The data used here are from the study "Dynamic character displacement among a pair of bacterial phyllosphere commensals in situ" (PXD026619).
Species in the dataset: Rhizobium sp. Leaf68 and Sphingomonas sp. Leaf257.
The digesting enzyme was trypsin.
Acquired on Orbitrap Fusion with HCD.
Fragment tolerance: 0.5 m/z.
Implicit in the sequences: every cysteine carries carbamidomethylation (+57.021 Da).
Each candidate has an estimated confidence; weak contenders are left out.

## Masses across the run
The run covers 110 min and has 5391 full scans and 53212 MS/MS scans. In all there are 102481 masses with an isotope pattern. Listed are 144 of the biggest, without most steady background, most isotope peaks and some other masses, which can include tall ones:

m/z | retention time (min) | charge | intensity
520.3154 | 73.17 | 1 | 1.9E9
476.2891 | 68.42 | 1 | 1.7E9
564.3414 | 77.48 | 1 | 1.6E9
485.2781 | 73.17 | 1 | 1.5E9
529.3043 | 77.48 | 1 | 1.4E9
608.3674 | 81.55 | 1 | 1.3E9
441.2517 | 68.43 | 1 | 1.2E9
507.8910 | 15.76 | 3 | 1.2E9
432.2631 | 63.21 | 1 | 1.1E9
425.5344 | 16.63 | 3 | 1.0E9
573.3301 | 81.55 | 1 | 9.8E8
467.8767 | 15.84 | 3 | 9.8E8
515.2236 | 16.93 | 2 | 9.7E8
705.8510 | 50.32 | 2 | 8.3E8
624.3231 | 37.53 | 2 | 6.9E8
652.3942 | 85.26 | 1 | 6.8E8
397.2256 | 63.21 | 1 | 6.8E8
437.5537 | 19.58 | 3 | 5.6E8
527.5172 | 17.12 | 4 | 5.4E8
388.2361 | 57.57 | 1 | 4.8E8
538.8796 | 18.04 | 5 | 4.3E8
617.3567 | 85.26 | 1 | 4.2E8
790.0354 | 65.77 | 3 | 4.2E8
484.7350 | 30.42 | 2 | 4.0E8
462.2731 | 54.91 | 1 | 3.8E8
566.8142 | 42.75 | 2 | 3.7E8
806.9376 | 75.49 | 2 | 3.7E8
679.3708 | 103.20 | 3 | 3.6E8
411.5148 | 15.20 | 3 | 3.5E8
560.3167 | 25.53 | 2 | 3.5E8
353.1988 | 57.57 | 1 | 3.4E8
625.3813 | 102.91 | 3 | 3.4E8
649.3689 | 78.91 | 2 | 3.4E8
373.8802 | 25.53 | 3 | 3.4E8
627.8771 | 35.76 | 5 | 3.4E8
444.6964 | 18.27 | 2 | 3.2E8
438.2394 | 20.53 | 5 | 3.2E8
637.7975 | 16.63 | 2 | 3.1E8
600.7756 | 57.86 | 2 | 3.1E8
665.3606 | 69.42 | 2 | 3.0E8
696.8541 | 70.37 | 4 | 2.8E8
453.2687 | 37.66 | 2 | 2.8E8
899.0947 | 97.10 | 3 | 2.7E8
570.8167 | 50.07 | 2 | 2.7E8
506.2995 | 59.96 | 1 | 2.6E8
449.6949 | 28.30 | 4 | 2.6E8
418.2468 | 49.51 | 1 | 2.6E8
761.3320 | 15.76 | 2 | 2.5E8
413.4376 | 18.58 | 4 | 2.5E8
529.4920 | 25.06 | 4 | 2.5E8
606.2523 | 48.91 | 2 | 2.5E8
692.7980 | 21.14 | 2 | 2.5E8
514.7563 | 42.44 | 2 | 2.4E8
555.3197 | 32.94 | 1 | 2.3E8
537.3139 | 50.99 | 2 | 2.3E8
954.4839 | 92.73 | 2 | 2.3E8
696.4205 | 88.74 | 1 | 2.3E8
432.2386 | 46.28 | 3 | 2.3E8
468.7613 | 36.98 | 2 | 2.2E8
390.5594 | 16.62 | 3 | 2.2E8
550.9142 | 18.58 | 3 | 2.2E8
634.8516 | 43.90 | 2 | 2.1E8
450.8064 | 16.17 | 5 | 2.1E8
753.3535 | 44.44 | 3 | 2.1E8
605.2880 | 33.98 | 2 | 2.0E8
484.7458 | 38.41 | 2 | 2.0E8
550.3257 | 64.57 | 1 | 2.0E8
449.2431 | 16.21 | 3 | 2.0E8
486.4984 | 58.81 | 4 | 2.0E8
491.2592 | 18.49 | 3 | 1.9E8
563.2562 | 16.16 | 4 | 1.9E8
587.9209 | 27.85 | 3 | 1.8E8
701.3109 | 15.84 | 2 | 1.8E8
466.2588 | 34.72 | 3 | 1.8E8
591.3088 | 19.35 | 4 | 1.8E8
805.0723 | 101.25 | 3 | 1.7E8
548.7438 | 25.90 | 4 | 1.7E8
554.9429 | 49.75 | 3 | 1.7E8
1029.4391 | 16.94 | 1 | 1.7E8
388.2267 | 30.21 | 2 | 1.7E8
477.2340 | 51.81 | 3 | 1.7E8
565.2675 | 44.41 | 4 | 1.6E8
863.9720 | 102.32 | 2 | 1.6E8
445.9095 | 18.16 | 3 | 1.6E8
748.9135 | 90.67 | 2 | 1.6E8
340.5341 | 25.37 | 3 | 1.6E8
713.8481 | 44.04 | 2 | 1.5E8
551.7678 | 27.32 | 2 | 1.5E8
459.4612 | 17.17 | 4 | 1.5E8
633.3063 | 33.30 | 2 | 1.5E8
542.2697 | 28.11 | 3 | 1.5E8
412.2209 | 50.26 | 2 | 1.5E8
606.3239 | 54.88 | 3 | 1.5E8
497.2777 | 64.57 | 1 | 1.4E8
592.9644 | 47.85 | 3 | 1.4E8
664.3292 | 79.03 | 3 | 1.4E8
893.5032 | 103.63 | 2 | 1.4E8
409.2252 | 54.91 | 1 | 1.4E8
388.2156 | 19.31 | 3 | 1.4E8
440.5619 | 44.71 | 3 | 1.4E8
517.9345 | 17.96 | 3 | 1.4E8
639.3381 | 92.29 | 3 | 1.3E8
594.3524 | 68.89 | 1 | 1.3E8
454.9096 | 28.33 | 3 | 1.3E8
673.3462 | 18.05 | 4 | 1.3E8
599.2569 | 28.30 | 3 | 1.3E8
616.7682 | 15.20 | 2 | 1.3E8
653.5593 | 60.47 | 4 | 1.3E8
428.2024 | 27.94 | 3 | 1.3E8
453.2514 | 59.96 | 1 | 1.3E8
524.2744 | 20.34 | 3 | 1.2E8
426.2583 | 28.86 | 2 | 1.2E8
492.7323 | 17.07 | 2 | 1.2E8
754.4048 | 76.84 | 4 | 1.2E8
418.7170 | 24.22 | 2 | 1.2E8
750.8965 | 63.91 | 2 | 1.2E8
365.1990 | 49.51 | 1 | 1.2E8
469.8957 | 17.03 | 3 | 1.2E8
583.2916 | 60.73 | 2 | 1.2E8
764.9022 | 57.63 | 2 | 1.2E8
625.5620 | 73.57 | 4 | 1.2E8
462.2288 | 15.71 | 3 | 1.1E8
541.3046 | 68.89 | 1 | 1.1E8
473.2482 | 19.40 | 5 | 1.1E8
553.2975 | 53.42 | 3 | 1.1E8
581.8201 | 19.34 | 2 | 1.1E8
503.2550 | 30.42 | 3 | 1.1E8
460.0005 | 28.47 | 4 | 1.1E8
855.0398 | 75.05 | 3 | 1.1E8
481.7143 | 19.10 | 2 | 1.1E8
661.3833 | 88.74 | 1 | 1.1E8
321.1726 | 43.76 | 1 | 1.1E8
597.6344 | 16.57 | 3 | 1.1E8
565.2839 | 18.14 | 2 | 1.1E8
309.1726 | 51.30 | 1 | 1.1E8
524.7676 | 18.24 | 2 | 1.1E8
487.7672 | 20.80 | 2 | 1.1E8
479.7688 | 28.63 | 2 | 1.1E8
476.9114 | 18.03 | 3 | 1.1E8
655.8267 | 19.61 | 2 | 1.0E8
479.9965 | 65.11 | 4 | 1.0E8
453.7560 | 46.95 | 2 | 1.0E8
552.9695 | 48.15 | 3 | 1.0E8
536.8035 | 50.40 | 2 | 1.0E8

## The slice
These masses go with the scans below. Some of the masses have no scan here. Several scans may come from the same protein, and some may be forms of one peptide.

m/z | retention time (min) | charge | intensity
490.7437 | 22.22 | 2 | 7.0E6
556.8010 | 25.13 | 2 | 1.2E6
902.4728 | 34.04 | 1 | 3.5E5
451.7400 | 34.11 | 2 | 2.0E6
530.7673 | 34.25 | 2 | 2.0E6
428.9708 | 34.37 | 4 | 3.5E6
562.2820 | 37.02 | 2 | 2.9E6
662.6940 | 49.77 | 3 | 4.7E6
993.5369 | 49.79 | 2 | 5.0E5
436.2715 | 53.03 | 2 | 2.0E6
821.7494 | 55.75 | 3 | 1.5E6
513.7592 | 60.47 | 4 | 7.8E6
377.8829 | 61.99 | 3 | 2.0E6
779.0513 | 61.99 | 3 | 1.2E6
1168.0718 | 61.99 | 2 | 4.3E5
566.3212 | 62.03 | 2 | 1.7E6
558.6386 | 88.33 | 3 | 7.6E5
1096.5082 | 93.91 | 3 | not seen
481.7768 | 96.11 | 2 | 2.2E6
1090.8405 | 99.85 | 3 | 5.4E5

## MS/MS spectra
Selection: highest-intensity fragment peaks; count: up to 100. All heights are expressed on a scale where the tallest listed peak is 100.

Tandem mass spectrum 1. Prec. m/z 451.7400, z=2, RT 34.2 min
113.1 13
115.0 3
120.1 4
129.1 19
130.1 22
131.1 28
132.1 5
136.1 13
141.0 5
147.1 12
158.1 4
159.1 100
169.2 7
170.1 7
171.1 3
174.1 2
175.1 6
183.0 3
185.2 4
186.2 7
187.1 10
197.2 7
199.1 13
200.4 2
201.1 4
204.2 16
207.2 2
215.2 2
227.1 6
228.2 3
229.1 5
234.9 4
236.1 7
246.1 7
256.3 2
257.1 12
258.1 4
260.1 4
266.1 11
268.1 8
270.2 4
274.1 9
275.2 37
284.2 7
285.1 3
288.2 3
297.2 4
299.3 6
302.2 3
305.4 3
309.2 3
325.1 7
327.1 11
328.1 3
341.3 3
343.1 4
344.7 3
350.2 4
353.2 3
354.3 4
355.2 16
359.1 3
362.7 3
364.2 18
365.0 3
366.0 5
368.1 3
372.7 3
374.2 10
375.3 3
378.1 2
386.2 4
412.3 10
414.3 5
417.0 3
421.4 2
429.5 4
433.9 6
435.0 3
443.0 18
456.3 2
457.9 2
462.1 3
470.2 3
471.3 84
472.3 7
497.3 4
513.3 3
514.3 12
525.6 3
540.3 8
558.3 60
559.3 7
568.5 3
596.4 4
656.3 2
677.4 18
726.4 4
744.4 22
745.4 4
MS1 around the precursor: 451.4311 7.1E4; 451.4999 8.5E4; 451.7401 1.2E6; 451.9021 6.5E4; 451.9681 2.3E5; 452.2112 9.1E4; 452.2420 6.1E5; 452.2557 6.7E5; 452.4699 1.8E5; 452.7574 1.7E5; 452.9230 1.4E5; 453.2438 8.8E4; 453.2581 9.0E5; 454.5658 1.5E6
Assignments:
ion	m/z
y5	471.3
y6	558.3
y3	275.2
a2	131.1
y1-NH3	130.1
y7	744.4
y1-H2O	129.1
parent-H2O++	443.0
y2	204.2
y3-H2O	257.1
y1	147.1
b3-H2O	327.1
y4	374.2
y2-NH3	187.1
y6-H2O	540.3
y6 13C	559.3
y5 13C	472.3
b2-H2O	141.0
y7 13C	745.4
y7-H2O	726.4
y4 13C	375.3
Peptide: GTWSPVAGK
Posterior probability: 99%
Source protein: DNA ligase (ATP) (ligD, A0ABU5LUX2, Sphingomonas sanguinis)

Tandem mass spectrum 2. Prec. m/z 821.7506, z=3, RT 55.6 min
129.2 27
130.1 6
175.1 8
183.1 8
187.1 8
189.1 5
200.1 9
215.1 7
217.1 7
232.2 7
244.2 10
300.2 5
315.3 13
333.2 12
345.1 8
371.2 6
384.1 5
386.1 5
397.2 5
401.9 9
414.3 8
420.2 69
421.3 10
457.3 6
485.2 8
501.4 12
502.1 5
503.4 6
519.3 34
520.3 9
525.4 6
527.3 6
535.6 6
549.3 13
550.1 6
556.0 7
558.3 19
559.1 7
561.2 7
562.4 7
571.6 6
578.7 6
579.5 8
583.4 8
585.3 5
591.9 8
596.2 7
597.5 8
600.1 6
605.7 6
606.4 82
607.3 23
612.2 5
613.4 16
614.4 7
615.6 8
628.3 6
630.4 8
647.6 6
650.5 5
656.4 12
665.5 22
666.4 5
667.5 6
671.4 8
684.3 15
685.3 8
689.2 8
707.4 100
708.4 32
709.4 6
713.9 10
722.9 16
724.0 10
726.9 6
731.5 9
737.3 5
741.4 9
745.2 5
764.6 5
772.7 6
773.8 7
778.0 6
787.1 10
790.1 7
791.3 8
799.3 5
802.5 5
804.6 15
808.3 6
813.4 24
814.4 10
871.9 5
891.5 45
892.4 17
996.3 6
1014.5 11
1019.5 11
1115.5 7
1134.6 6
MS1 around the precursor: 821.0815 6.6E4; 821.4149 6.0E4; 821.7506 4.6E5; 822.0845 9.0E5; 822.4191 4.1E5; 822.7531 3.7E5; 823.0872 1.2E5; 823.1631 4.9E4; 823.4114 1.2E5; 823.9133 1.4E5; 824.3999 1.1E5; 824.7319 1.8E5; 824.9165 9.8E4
Assignments:
ion	m/z
y7	707.4
y6	606.4
y4	420.2
y9	891.5
y5	519.3
y7 13C	708.4
b17-H2O++	813.4
y6 13C	607.3
b14++	665.5
b12++	558.3
y9 13C	892.4
b15++	722.9
b6	613.4
b7	684.3
y3-H2O	315.3
b12-H2O++	549.3
b14-H2O++ or a7	656.4
y5-H2O or y10-H2O++	501.4
y3	333.2
y10	1019.5
b11	1014.5
y4 13C	421.3
b16++	787.1
b15-H2O++	713.9
b8	741.4
y5 13C	520.3
a2	200.1
b7 13C	685.3
y1	175.1
b5	485.2
b4	414.3
b6 13C	614.4
y2-NH3	215.1
y2	232.2
b12	1115.5
y11	1134.6
b4-NH3	397.2
y8-H2O	802.5
Peptide: KVADAQAGGTDTLTDQALTSVSTGR
Posterior probability: 99%
Source protein: DNA ligase (ATP) (ligD, A0ABU5LUX2, Sphingomonas sanguinis)

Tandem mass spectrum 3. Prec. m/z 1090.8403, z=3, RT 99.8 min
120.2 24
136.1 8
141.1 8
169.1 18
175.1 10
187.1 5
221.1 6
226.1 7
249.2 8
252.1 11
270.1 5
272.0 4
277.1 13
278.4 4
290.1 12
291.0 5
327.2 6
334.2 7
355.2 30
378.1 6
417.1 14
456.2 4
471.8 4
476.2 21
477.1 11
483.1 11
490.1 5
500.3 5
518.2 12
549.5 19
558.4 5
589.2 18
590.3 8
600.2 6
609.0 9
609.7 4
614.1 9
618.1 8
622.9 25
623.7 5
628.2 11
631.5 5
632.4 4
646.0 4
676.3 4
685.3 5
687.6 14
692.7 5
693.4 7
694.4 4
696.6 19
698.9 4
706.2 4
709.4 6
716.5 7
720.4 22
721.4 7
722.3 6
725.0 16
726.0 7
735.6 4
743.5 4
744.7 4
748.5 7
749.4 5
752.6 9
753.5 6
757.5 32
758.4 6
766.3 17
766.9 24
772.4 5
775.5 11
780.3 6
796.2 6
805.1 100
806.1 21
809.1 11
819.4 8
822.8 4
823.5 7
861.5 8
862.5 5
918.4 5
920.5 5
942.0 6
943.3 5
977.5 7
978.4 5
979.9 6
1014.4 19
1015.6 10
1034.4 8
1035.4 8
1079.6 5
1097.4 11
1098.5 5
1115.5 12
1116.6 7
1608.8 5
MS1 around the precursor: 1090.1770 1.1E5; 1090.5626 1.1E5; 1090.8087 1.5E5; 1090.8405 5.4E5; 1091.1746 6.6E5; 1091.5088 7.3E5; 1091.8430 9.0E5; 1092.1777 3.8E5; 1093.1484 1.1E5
Assignments:
ion	m/z
y15++	805.1
b11-H2O++	622.9
imm F	120.2
y5	720.4
y3	476.2
b9	1014.4
b12++	696.6
y4	589.2
b13++	725.0
b10	1115.5
y9++	518.2
y2	290.1
b4	483.1
b14++	775.5
b10-H2O	1097.4
y1	175.1
b9 13C	1015.6
y9	1034.4
y16++	861.5
y4 13C	590.3
imm Y	136.1
y6	819.4
y8	977.5
y5 13C	721.4
b10 13C	1116.6
b7	780.3
y7	920.5
b8	943.3
y15	1608.8
b10-H2O 13C	1098.5
b10++	558.4
y8 13C	978.4
Peptide: TEDHPLSYATFEGTIPAGEYGGGTVMLWDR
Posterior probability: 99%
Source protein: a variant or close relative of DNA ligase (ATP) (ligD, A0ABU5LUX2, Sphingomonas sanguinis)

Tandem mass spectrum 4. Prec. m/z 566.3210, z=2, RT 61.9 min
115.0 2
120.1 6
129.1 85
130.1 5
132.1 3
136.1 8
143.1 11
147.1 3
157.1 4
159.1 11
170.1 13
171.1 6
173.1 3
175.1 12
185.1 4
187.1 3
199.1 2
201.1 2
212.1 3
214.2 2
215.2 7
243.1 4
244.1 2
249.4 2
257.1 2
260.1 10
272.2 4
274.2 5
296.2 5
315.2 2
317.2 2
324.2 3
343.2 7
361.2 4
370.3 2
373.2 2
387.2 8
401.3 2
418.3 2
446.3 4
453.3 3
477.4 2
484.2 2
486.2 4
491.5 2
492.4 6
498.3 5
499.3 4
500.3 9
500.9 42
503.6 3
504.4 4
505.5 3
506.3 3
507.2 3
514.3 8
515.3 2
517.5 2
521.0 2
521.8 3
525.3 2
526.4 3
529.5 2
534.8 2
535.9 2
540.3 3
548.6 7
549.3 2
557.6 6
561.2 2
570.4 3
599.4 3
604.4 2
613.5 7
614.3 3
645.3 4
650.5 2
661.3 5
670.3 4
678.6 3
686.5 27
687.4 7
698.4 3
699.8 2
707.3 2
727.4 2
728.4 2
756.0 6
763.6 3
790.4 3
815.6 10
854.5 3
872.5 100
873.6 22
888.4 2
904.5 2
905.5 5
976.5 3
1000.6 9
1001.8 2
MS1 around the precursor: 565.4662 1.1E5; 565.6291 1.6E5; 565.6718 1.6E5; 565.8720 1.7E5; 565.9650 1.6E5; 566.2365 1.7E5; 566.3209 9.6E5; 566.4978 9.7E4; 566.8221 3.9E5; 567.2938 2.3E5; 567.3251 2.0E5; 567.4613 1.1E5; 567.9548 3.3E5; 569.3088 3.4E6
Assignments:
ion	m/z
y7	872.5
y8++	500.9
y5	686.5
y7 13C	873.6
y1	175.1
imm W	159.1
b2	260.1
y6	815.6
y8	1000.6
y4	500.3
y3	387.2
y5 13C	687.4
y2	274.2
b4	446.3
b2-NH3	243.1
y1-H2O	157.1
y7-H2O	854.5
y8 13C	1001.8
b3	317.2
b6-NH3	728.4
y3-NH3	370.3
b6-H2O	727.4
Peptide: MKGEWLLVR
Posterior probability: 99%
Source protein: DNA ligase (ATP) (ligD, A0ABU5LUX2, Sphingomonas sanguinis)

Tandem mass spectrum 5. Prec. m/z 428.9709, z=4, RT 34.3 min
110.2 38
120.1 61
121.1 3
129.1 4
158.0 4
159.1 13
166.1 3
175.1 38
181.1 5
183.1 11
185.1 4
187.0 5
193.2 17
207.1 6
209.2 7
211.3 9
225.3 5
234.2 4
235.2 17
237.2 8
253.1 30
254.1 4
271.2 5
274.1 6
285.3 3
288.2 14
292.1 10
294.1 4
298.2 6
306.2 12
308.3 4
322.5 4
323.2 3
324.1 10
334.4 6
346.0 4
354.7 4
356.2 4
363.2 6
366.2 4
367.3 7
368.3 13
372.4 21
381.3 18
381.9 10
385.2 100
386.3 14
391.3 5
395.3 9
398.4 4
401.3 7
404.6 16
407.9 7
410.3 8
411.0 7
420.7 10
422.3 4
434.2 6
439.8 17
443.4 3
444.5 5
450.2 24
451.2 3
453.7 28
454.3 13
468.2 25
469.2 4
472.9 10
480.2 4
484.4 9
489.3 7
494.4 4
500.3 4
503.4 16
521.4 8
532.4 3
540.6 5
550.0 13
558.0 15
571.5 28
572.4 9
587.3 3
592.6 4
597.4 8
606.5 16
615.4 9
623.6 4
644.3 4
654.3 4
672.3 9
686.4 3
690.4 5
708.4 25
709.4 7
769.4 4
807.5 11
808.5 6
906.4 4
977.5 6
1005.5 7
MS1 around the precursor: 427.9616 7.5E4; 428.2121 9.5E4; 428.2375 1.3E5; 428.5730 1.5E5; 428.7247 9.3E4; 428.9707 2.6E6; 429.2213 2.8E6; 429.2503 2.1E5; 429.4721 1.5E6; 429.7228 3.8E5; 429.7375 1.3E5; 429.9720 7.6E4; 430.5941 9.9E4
Assignments:
ion	m/z
y3	385.2
imm F	120.1
imm H	110.2
y1	175.1
b2	253.1
b9++	453.7
y6	708.4
b5	468.2
b5-H2O	450.2
y3++	193.2
b12-H2O++	606.5
b10++	503.4
y3 13C	386.3
y2	288.2
y10++	550.0
y3-NH3	368.3
b3-H2O	306.2
y7	807.5
b3	324.1
y8++	472.9
y4	484.4
b12++ or b6	615.4
b7	672.3
y9++	521.4
y6 13C	709.4
b10	1005.5
y7 13C	808.5
y2-NH3	271.2
y6-H2O	690.4
b9	906.4
b5 13C	469.2
b8	769.4
b7-H2O	654.3
b5-H2O 13C	451.2
Peptide: HDAGSFGPHVHSVPIR
Posterior probability: 99%
Source protein: DNA ligase (ATP) (ligD, A0ABU5LUX2, Sphingomonas sanguinis)

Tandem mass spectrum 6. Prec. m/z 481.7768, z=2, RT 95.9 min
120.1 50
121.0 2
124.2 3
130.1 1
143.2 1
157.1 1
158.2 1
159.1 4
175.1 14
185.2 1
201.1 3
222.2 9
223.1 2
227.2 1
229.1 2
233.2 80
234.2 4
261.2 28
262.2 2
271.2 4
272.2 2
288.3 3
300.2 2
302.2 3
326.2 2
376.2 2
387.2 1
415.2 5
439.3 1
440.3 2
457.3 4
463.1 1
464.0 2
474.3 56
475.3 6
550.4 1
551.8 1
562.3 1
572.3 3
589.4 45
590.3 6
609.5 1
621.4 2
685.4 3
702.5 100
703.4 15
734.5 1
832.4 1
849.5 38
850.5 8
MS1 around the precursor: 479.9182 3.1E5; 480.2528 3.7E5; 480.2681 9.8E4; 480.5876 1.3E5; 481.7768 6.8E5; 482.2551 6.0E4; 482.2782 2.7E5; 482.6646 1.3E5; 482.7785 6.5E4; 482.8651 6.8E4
Assignments:
ion	m/z
y5	702.5
a2	233.2
y3	474.3
imm F	120.1
y4	589.4
y6	849.5
b2	261.2
y5 13C	703.4
y1	175.1
y6 13C	850.5
y4 13C	590.3
y3 13C	475.3
imm W	159.1
y2-NH3	271.2
y3-NH3	457.3
y4-NH3	572.3
y2	288.3
y5-NH3	685.4
Peptide: IFIDWLR
Posterior probability: 85%
Other candidates: LFLDWLR [15%]
Leucine and isoleucine cannot be told apart here.
Source protein: DNA ligase (ATP) (ligD, A0ABU5LUX2, Sphingomonas sanguinis)

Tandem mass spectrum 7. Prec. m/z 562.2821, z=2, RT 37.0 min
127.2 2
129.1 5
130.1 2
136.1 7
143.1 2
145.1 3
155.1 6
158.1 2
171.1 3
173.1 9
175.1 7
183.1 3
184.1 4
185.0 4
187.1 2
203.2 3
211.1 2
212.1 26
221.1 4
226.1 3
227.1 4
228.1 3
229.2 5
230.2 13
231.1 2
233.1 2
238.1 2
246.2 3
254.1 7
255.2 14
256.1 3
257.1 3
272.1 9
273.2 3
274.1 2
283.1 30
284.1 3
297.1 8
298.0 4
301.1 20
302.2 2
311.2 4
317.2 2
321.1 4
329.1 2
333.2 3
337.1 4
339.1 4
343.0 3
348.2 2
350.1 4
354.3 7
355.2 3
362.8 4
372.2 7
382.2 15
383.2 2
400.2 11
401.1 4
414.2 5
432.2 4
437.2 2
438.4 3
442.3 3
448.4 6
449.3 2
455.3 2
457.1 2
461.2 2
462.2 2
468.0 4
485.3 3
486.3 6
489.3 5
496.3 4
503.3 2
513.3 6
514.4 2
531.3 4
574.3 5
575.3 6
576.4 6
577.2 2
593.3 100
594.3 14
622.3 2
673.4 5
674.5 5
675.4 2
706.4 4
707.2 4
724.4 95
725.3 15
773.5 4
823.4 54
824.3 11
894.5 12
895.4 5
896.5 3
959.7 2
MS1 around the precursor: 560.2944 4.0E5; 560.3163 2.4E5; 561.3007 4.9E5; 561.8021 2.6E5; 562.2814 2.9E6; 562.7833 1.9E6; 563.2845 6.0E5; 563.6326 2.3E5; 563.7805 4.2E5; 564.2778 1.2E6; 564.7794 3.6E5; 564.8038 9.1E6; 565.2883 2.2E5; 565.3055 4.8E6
Assignments:
ion	m/z
y5	593.3
y6	724.4
y7	823.4
b4-H2O	283.1
b3-H2O	212.1
b4	301.1
y6 13C	725.3
b5-H2O	382.2
y5 13C	594.3
b3	230.2
y8	894.5
y7 13C	824.3
b5	400.2
imm Y	136.1
y1	175.1
y5-H2O	575.3
b6-H2O	513.3
b2	129.1
y2-NH3	229.2
y8 13C	895.4
b6	531.3
y4	496.3
b5 13C	401.1
y6-H2O	706.4
y3	333.2
y2	246.2
b5-H2O 13C	383.2
b6-H2O 13C	514.4
Peptide: GATAVMPYSAR
Posterior probability: 99%
Source protein: DNA ligase (ATP) (ligD, A0ABU5LUX2, Sphingomonas sanguinis)

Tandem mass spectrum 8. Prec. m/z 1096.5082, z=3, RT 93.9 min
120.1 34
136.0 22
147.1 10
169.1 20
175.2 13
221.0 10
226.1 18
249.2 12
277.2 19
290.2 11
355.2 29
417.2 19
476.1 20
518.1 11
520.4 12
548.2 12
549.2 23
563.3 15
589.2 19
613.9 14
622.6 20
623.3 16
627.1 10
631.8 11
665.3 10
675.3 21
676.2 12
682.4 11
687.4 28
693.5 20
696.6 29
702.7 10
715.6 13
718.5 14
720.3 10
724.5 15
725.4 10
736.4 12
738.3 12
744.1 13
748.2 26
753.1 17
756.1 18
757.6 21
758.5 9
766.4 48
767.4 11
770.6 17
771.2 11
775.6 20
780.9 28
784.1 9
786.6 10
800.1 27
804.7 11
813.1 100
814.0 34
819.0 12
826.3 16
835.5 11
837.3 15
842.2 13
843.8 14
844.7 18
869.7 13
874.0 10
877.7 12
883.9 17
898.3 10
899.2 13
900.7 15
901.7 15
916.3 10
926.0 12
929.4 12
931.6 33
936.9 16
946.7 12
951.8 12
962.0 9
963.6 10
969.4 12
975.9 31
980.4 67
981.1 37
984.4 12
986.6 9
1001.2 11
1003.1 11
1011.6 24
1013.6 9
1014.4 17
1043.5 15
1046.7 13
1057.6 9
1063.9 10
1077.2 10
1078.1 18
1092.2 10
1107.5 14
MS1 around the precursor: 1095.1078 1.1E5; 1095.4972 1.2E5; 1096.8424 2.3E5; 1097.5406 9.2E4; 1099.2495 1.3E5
Assignments:
ion	m/z
y15++	813.1
y27+++	981.1
imm F	120.1
imm Y	136.0
b6-H2O	675.3
y3	476.1
y4	589.2
b9	1014.4
y10	1107.5
y16++	869.7
y1	175.2
y5	736.4
b6-H2O 13C	676.2
y6	835.5
y2	290.2
Peptide: TEDHPLSYATFEGTIPAGEYGGGTVM(+15.99)LWDR via the M+1 peak
Posterior probability: 99%
Source protein: a variant or close relative of DNA ligase (ATP) (ligD, A0ABU5LUX2, Sphingomonas sanguinis)

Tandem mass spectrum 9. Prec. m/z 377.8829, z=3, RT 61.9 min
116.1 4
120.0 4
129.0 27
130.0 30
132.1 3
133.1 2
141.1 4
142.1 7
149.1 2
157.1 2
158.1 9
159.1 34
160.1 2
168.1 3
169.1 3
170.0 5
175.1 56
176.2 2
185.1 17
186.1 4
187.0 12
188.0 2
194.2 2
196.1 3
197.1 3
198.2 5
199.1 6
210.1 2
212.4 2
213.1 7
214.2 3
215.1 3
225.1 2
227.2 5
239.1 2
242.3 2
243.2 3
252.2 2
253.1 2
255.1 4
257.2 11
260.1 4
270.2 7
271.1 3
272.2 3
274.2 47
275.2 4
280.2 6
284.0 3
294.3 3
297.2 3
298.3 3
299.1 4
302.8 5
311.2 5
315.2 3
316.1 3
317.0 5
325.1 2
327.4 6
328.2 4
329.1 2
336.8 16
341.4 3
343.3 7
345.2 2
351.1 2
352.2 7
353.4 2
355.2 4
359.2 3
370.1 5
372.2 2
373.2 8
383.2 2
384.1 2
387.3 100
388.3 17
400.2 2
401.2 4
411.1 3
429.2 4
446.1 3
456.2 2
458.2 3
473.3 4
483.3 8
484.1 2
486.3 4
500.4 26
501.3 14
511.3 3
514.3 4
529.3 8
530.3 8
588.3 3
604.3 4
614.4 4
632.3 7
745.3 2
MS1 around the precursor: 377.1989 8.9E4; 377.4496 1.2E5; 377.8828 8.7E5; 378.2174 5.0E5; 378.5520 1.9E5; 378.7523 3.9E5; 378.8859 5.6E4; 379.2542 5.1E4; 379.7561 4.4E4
The same neutral mass as scan 4, in a different charge state and at about the same time. Recurring here: scan 4's y1, y2, y3 and y4.
Assignments:
ion	m/z
y3	387.3
y1	175.1
y2	274.2
imm W	159.1
y4	500.4
y3 13C	388.3
y2-NH3	257.2
y1-NH3	158.1
b6++	373.2
b5	632.3
b6	745.3
Peptide: MKGEWLLVR
Posterior probability: 99%
Source protein: DNA ligase (ATP) (ligD, A0ABU5LUX2, Sphingomonas sanguinis)

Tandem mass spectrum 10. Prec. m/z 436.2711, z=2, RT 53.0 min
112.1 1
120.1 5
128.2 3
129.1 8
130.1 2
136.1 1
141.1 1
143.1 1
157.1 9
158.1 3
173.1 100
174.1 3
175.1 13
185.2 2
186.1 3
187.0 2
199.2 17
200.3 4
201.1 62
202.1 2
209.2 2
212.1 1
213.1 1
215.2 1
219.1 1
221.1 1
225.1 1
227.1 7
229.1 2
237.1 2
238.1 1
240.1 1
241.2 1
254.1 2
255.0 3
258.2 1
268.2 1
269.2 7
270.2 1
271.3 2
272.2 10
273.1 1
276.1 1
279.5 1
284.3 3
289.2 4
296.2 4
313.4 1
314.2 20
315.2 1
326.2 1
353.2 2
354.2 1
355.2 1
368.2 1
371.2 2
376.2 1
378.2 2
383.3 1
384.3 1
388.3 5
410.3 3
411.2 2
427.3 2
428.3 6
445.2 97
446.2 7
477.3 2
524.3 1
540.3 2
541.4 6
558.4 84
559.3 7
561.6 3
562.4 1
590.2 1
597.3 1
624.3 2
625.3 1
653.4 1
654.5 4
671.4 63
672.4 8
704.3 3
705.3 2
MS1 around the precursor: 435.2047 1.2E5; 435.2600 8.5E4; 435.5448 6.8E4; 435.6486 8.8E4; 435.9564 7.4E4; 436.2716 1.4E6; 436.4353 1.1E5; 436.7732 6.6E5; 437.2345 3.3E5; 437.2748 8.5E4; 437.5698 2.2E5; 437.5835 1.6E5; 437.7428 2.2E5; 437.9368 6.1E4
Assignments:
ion	m/z
a2	173.1
y4	445.2
y5	558.4
y6	671.4
b2	201.1
b3	314.2
y1	175.1
y2-NH3	272.2
y1-H2O	157.1
y6 13C	672.4
y5 13C	559.3
y4 13C	446.2
y4-NH3	428.3
y5-NH3	541.4
y3	388.3
y2	289.2
b3-H2O	296.2
y6-NH3	654.5
y3-NH3	371.2
Peptide: SLLLGVNR
Posterior probability: 99%
Source protein: DNA ligase (ATP) (ligD, A0ABU5LUX2, Sphingomonas sanguinis)

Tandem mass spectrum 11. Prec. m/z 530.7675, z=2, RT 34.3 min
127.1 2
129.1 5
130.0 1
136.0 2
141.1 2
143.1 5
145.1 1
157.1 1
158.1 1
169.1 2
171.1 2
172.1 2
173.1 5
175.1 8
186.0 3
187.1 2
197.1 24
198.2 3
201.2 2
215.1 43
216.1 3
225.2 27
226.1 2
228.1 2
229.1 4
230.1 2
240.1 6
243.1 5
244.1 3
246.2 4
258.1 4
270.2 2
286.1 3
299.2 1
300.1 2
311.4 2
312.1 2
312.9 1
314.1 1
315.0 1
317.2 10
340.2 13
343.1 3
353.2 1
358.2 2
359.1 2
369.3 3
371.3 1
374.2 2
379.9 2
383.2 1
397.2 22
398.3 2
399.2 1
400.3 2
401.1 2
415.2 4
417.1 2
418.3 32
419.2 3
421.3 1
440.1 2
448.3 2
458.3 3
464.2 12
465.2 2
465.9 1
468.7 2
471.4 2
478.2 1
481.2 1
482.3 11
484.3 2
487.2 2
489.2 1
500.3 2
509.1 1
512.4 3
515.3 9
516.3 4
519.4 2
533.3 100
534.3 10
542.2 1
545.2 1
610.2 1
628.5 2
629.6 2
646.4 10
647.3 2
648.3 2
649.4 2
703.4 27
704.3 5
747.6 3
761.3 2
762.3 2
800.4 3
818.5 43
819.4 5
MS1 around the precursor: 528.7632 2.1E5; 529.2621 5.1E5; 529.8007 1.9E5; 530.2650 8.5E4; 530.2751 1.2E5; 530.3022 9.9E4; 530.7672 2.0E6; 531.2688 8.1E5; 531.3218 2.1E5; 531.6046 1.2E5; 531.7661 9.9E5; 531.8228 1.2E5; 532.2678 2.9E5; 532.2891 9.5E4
Assignments:
ion	m/z
y5	533.3
y8	818.5
a2	215.1
y4	418.3
b2-H2O	225.2
y7	703.4
b4-H2O	397.2
b3-H2O	340.2
y3	317.2
y6	646.4
y5 13C	534.3
y5-H2O	515.3
y1	175.1
y8 13C	819.4
y7 13C	704.3
b2	243.1
b4	415.2
y2	246.2
y4 13C	419.2
y8-H2O	800.4
y3-NH3	300.1
b4-H2O 13C	398.3
y4-H2O	400.3
y6 13C	647.3
Peptide: ELDGIDTAAR
Posterior probability: 99%
Source protein: DNA ligase (ATP) (ligD, A0ABU5LUX2, Sphingomonas sanguinis)

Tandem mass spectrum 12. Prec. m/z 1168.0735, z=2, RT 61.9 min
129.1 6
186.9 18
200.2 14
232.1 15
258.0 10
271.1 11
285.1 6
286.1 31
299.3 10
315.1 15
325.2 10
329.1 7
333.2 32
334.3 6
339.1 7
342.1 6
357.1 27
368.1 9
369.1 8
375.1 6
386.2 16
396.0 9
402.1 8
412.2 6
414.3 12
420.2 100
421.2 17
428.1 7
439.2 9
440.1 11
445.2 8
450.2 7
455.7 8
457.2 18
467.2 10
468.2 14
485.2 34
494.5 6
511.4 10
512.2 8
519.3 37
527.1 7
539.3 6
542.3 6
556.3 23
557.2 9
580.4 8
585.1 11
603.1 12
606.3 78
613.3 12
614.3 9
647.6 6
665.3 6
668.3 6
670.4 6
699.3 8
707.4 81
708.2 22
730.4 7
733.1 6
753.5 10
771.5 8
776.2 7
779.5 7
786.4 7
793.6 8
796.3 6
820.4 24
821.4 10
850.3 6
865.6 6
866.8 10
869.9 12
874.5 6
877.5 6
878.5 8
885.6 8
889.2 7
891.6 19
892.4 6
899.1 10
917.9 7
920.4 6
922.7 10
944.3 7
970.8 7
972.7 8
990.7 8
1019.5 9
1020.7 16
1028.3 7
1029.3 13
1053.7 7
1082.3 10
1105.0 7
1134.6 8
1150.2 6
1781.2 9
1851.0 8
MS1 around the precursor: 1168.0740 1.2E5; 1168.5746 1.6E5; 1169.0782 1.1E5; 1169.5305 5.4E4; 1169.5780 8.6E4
Relative to scan 2, the neutral mass is about 128.10 Da lighter. Recurring here: scan 2's y3, y4, y5, y6, y7, y9, y10 and y11. Shifted by that mass: that scan's b4 to 286.1 (b3 here), b5 to 357.1 (b4 here), b6 to 485.2 (b5 here), b7 to 556.3 (b6 here), b8 to 613.3 (b7 here).
Assignments:
ion	m/z
y4	420.2
y7	707.4
y6	606.3
y5	519.3
b5	485.2
y3	333.2
b3	286.1
b4	357.1
y8	820.4
b6	556.3
y7 13C	708.2
y9	891.6
a5	457.2
y4 13C	421.2
y3-H2O	315.1
y2	232.1
b5-NH3	468.2
b7	613.3
y8 13C	821.4
b9-H2O	753.5
b5-H2O	467.2
y10	1019.5
b6 13C	557.2
y11	1134.6
y19	1851.0
y4-H2O	402.1
a4	329.1
b4-H2O	339.1
y9 13C	892.4
y9-NH3	874.5
b8	670.4
b6-NH3	539.3
Peptide: VADAQAGGTDTLTDQALTSVSTGR
Posterior probability: 99%
Source protein: DNA ligase (ATP) (ligD, A0ABU5LUX2, Sphingomonas sanguinis)

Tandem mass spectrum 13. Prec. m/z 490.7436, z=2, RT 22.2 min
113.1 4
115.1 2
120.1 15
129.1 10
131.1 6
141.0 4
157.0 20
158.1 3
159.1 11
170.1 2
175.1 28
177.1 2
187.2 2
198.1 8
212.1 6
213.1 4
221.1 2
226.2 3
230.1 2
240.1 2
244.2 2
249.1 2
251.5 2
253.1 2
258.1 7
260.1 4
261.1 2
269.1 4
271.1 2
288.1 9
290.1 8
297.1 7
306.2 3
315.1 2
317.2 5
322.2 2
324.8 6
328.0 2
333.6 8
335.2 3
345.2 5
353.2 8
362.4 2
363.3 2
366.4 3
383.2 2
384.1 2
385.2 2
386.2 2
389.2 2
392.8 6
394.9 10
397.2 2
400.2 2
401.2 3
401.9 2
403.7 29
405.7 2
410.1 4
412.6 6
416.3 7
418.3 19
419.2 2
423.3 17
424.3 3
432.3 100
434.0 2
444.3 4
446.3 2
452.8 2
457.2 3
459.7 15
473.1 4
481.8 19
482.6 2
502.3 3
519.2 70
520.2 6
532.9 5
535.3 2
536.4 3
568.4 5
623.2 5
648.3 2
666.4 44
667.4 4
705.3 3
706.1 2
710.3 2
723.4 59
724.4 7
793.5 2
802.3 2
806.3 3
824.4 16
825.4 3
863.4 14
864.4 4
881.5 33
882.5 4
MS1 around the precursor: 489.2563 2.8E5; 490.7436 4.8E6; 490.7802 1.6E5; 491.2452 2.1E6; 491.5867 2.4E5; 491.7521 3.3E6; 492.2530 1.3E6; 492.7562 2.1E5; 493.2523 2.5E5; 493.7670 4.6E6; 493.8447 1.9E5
Assignments:
ion	m/z
y8-H2O++	432.3
y4	519.2
y6	723.4
y5	666.4
y8	881.5
y7-H2O++	403.7
y1	175.1
b2	157.0
parent-H2O++	481.8
y3	418.3
y7	824.4
imm F	120.1
y8-H2O	863.4
a2	129.1
y6-H2O++	353.2
y5++	333.6
y2	290.1
y6 13C	724.4
b3	258.1
b4-H2O	297.1
y4 13C	520.2
y5 13C	667.4
y8 13C	882.5
b5-H2O	444.3
y7 13C	825.4
y3-NH3	401.2
y6-H2O	705.3
y4-NH3	502.3
a3	230.1
y3-H2O	400.2
b3-H2O	240.1
y5-H2O	648.3
y3 13C	419.2
Peptide: VGTGFTQDR
Posterior probability: 99%
Source protein: DNA ligase (ATP) (ligD, A0ABU5LUX2, Sphingomonas sanguinis)

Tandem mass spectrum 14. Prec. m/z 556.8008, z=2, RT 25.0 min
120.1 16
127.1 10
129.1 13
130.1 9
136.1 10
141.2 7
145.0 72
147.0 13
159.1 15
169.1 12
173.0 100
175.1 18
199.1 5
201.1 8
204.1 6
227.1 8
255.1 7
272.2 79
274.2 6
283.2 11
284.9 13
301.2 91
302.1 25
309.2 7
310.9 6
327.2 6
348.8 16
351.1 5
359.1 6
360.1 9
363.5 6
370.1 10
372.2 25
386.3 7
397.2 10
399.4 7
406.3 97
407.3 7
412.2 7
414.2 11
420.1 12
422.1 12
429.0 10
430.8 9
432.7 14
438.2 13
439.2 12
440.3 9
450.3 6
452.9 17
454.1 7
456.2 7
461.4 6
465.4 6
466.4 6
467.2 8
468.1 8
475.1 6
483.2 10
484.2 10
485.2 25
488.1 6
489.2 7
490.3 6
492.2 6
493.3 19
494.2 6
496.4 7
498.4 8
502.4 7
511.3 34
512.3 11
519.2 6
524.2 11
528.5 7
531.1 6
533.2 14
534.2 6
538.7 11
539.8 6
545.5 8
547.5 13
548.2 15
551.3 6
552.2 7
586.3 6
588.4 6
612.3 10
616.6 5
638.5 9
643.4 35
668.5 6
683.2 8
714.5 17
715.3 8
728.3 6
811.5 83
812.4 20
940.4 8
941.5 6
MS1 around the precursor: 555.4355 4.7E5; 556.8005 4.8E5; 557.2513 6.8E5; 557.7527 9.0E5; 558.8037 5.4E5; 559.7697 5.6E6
Assignments:
ion	m/z
b2	173.0
y9++	406.3
y3	301.2
y9	811.5
a2	145.0
y7	643.4
y5	485.2
b3	302.1
y4	372.2
y8	714.5
y1-H2O	129.1
y1	147.0
y3-H2O	283.2
y10	940.4
y8 13C	715.3
y6	586.3
a3	274.2
y2	204.1
y10 13C	941.5
Peptide: TAEPAGTLAPGK
Posterior probability: 99%
Source protein: DNA ligase (ATP) (ligD, A0ABU5LUX2, Sphingomonas sanguinis)

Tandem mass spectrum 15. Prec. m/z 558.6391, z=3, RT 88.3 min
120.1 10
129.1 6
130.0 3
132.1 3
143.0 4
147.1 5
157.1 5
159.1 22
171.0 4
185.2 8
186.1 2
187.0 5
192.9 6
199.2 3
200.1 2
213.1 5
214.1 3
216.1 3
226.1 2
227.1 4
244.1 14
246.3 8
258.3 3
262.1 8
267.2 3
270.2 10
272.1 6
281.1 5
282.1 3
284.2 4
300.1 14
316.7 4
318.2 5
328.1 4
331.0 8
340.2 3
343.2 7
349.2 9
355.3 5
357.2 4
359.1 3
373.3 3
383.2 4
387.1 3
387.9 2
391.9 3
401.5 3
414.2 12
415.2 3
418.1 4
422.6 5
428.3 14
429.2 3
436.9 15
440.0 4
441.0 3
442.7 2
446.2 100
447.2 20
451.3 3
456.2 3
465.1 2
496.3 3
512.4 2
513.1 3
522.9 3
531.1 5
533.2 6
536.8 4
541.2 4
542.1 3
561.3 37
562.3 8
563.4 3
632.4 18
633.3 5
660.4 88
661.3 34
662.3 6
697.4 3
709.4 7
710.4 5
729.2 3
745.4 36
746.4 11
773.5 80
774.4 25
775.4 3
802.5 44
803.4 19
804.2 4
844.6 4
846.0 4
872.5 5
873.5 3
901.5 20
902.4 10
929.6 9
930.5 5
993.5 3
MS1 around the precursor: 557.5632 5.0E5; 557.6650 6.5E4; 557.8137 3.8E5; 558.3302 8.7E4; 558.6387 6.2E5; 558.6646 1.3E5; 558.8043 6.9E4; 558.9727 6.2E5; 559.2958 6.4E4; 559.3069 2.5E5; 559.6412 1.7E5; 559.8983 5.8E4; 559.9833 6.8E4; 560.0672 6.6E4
Assignments:
ion	m/z
y4	446.2
b5	660.4
b6	773.5
y7	802.5
b4	561.3
y6	745.4
b5 13C	661.3
b6 13C	774.4
imm W	159.1
y4 13C	447.2
y8	901.5
y7 13C	803.4
a5	632.4
b7++	436.9
y2-H2O	244.1
b3	414.2
y6 13C	746.4
imm F	120.1
y8 13C	902.4
y3	349.2
b8	929.6
y2	262.1
b4 13C	562.3
b7	872.5
b8 13C	930.5
y1	147.1
b3 13C	415.2
b7 13C	873.5
Peptide: RQEFVIVGWLPSDK
Posterior probability: 99%
Source protein: DNA ligase (ATP) (ligD, A0ABU5LUX2, Sphingomonas sanguinis)

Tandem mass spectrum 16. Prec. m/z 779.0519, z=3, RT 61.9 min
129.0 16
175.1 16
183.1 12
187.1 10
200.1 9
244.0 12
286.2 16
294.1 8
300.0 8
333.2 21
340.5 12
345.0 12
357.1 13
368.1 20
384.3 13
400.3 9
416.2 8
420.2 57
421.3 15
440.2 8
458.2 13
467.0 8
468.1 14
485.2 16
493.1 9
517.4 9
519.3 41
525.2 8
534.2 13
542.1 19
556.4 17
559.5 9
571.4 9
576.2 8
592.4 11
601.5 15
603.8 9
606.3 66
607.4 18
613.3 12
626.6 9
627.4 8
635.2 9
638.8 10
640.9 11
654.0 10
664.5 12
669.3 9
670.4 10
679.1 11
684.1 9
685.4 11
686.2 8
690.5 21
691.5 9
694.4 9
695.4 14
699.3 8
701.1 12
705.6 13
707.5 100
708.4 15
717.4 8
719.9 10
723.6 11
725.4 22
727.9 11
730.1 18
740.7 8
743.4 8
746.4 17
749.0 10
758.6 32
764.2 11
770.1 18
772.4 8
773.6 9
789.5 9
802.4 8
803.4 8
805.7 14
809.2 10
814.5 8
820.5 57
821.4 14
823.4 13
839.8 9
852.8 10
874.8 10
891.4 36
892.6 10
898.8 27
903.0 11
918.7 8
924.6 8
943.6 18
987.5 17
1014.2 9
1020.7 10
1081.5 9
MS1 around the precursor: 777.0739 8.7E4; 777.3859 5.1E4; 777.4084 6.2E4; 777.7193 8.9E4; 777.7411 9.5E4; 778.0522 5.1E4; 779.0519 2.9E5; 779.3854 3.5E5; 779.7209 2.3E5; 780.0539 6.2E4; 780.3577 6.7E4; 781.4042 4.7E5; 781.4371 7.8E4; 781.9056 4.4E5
The same neutral mass as scan 12, in a different charge state and at about the same time. Recurring here: scan 12's b8, y3, y4, y5, y6, y7, y8 and y9.
Assignments:
ion	m/z
y7	707.5
y6	606.3
y8	820.5
y4	420.2
y5	519.3
y9	891.4
b16++	758.6
y14++	725.4
y3	333.2
y6 13C	607.4
b11	987.5
b3	286.2
b5	485.2
y1	175.1
y7 13C	708.4
b13++	601.5
y4 13C	421.3
y8 13C	821.4
b4	357.1
b7	613.3
b8	670.4
y9 13C	892.6
a9	743.4
y8-H2O	802.4
Peptide: VADAQAGGTDTLTDQALTSVSTGR
Posterior probability: 99%
Source protein: DNA ligase (ATP) (ligD, A0ABU5LUX2, Sphingomonas sanguinis)

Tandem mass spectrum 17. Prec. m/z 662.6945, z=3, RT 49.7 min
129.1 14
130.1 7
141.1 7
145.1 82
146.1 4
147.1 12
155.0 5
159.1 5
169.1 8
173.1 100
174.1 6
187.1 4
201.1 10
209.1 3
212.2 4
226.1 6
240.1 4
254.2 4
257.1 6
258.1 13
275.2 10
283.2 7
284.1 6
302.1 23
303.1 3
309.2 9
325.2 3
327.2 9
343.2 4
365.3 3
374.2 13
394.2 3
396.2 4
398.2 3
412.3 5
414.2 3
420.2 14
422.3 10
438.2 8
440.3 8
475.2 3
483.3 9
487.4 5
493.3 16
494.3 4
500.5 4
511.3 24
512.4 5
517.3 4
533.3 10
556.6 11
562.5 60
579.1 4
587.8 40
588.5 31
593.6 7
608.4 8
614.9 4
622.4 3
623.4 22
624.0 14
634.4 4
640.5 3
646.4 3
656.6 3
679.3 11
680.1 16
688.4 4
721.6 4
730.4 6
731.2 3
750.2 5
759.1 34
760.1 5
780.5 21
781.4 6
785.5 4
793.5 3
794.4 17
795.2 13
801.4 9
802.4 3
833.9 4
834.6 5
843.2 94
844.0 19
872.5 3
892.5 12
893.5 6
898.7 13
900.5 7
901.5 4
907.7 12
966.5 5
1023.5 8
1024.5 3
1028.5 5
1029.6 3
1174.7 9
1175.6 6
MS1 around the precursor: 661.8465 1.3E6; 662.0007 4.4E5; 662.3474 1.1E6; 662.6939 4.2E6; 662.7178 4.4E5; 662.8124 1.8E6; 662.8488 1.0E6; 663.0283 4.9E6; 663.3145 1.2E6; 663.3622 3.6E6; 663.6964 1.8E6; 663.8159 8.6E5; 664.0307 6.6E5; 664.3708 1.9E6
Compared with scan 14, the neutral mass is about 873.47 Da heavier. Recurring here: scan 14's b2, b3 and y1. Shifted by that mass, divided by the ion's charge: that scan's y3 to 1174.7 (y11 here), y9++ to 843.2 (y17++ here).
Assignments:
ion	m/z
b2	173.1
y17++	843.2
a2	145.1
y17+++	562.5
y11++	587.8
y15++	759.1
y9++	511.3
b3	302.1
y12++	623.4
y16++ or b9-H2O	794.4
y13++	680.1
y2-NH3	258.1
y3	374.2
y8	892.5
y18++	907.7
y1	147.1
y2	275.2
y11	1174.7
y14++	730.4
y2-H2O	257.1
y11 13C	1175.6
y8 13C	893.5
y4	487.4
b2-H2O	155.0
b11	966.5
y5	634.4
Peptide: TAEPAGTLAPGKGNSFIVQK
Posterior probability: 99%
Source protein: DNA ligase (ATP) (ligD, A0ABU5LUX2, Sphingomonas sanguinis)

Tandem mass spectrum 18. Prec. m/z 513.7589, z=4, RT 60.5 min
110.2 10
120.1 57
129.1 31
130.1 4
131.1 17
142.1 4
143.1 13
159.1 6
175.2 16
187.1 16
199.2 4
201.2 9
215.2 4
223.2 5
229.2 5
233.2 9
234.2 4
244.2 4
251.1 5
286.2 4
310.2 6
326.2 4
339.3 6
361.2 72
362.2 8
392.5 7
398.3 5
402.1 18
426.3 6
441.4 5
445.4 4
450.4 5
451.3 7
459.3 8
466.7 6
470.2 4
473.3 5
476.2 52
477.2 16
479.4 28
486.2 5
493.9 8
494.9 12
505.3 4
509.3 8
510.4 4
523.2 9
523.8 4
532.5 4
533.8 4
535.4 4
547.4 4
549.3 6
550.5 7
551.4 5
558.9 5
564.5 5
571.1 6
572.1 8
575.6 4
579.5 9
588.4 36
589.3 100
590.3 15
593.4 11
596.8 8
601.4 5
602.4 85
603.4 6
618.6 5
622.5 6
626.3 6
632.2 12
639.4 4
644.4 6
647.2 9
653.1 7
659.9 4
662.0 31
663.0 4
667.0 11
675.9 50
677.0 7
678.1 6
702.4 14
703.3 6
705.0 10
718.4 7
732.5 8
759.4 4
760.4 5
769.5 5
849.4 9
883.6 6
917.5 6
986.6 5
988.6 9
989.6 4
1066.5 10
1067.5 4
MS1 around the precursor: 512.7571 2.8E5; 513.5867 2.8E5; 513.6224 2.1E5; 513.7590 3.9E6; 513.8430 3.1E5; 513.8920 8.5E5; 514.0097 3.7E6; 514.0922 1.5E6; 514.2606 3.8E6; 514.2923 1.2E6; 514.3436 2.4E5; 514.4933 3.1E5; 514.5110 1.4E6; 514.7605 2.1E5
Assignments:
ion	m/z
y5	589.3
b11++	602.4
y3	361.2
imm F	120.1
y4	476.2
b12++	675.9
b4 or b11+++	402.1
a2	131.1
y1	175.2
y5 13C	590.3
y6	702.4
y16+++	632.2
b12-H2O++	667.0
b11-H2O++	593.4
imm H	110.2
y12++	705.0
b10	1066.5
y11++	647.2
y7	849.4
b13++	732.5
y3 13C	362.2
y15++	883.6
y6 13C	703.3
b2	159.1
b6	644.4
y8	986.6
y13++	769.5
b10 13C	1067.5
b10++	533.8
b7	759.4
Peptide: SAKDLEDGHLHFILDGER
Posterior probability: 99%
Source protein: DNA ligase (ATP) (ligD, A0ABU5LUX2, Sphingomonas sanguinis)

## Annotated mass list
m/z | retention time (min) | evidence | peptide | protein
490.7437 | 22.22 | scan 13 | VGTGFTQDR | ligD
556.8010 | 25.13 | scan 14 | TAEPAGTLAPGK | ligD
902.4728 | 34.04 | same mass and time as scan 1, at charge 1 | GTWSPVAGK | ligD
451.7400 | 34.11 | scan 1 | GTWSPVAGK | ligD
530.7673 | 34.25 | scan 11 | ELDGIDTAAR | ligD
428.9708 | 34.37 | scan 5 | HDAGSFGPHVHSVPIR | ligD
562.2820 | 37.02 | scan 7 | GATAVMPYSAR | ligD
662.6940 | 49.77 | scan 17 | TAEPAGTLAPGKGNSFIVQK | ligD
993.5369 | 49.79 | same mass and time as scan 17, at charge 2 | TAEPAGTLAPGKGNSFIVQK | ligD
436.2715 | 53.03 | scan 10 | SLLLGVNR | ligD
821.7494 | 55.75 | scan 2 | KVADAQAGGTDTLTDQALTSVSTGR | ligD
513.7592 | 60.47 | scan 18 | SAKDLEDGHLHFILDGER | ligD
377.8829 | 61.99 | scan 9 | MKGEWLLVR | ligD
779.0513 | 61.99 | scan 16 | VADAQAGGTDTLTDQALTSVSTGR | ligD
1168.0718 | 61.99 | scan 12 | VADAQAGGTDTLTDQALTSVSTGR | ligD
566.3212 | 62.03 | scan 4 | MKGEWLLVR | ligD
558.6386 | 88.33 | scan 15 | RQEFVIVGWLPSDK | ligD
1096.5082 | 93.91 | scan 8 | TEDHPLSYATFEGTIPAGEYGGGTVM(+15.99)LWDR via the M+1 peak | a variant or close relative of ligD
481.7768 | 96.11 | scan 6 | IFIDWLR | ligD
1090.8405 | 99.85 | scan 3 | TEDHPLSYATFEGTIPAGEYGGGTVMLWDR | a variant or close relative of ligD

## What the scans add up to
- Scans 1, 2, 3, 4, 5, 6, 7, 8, 9, 10, 11, 12, 13, 14, 15, 16, 17 and 18: 15 peptides of DNA ligase (ATP) (ligD, A0ABU5LUX2, Sphingomonas sanguinis) or of its close relatives.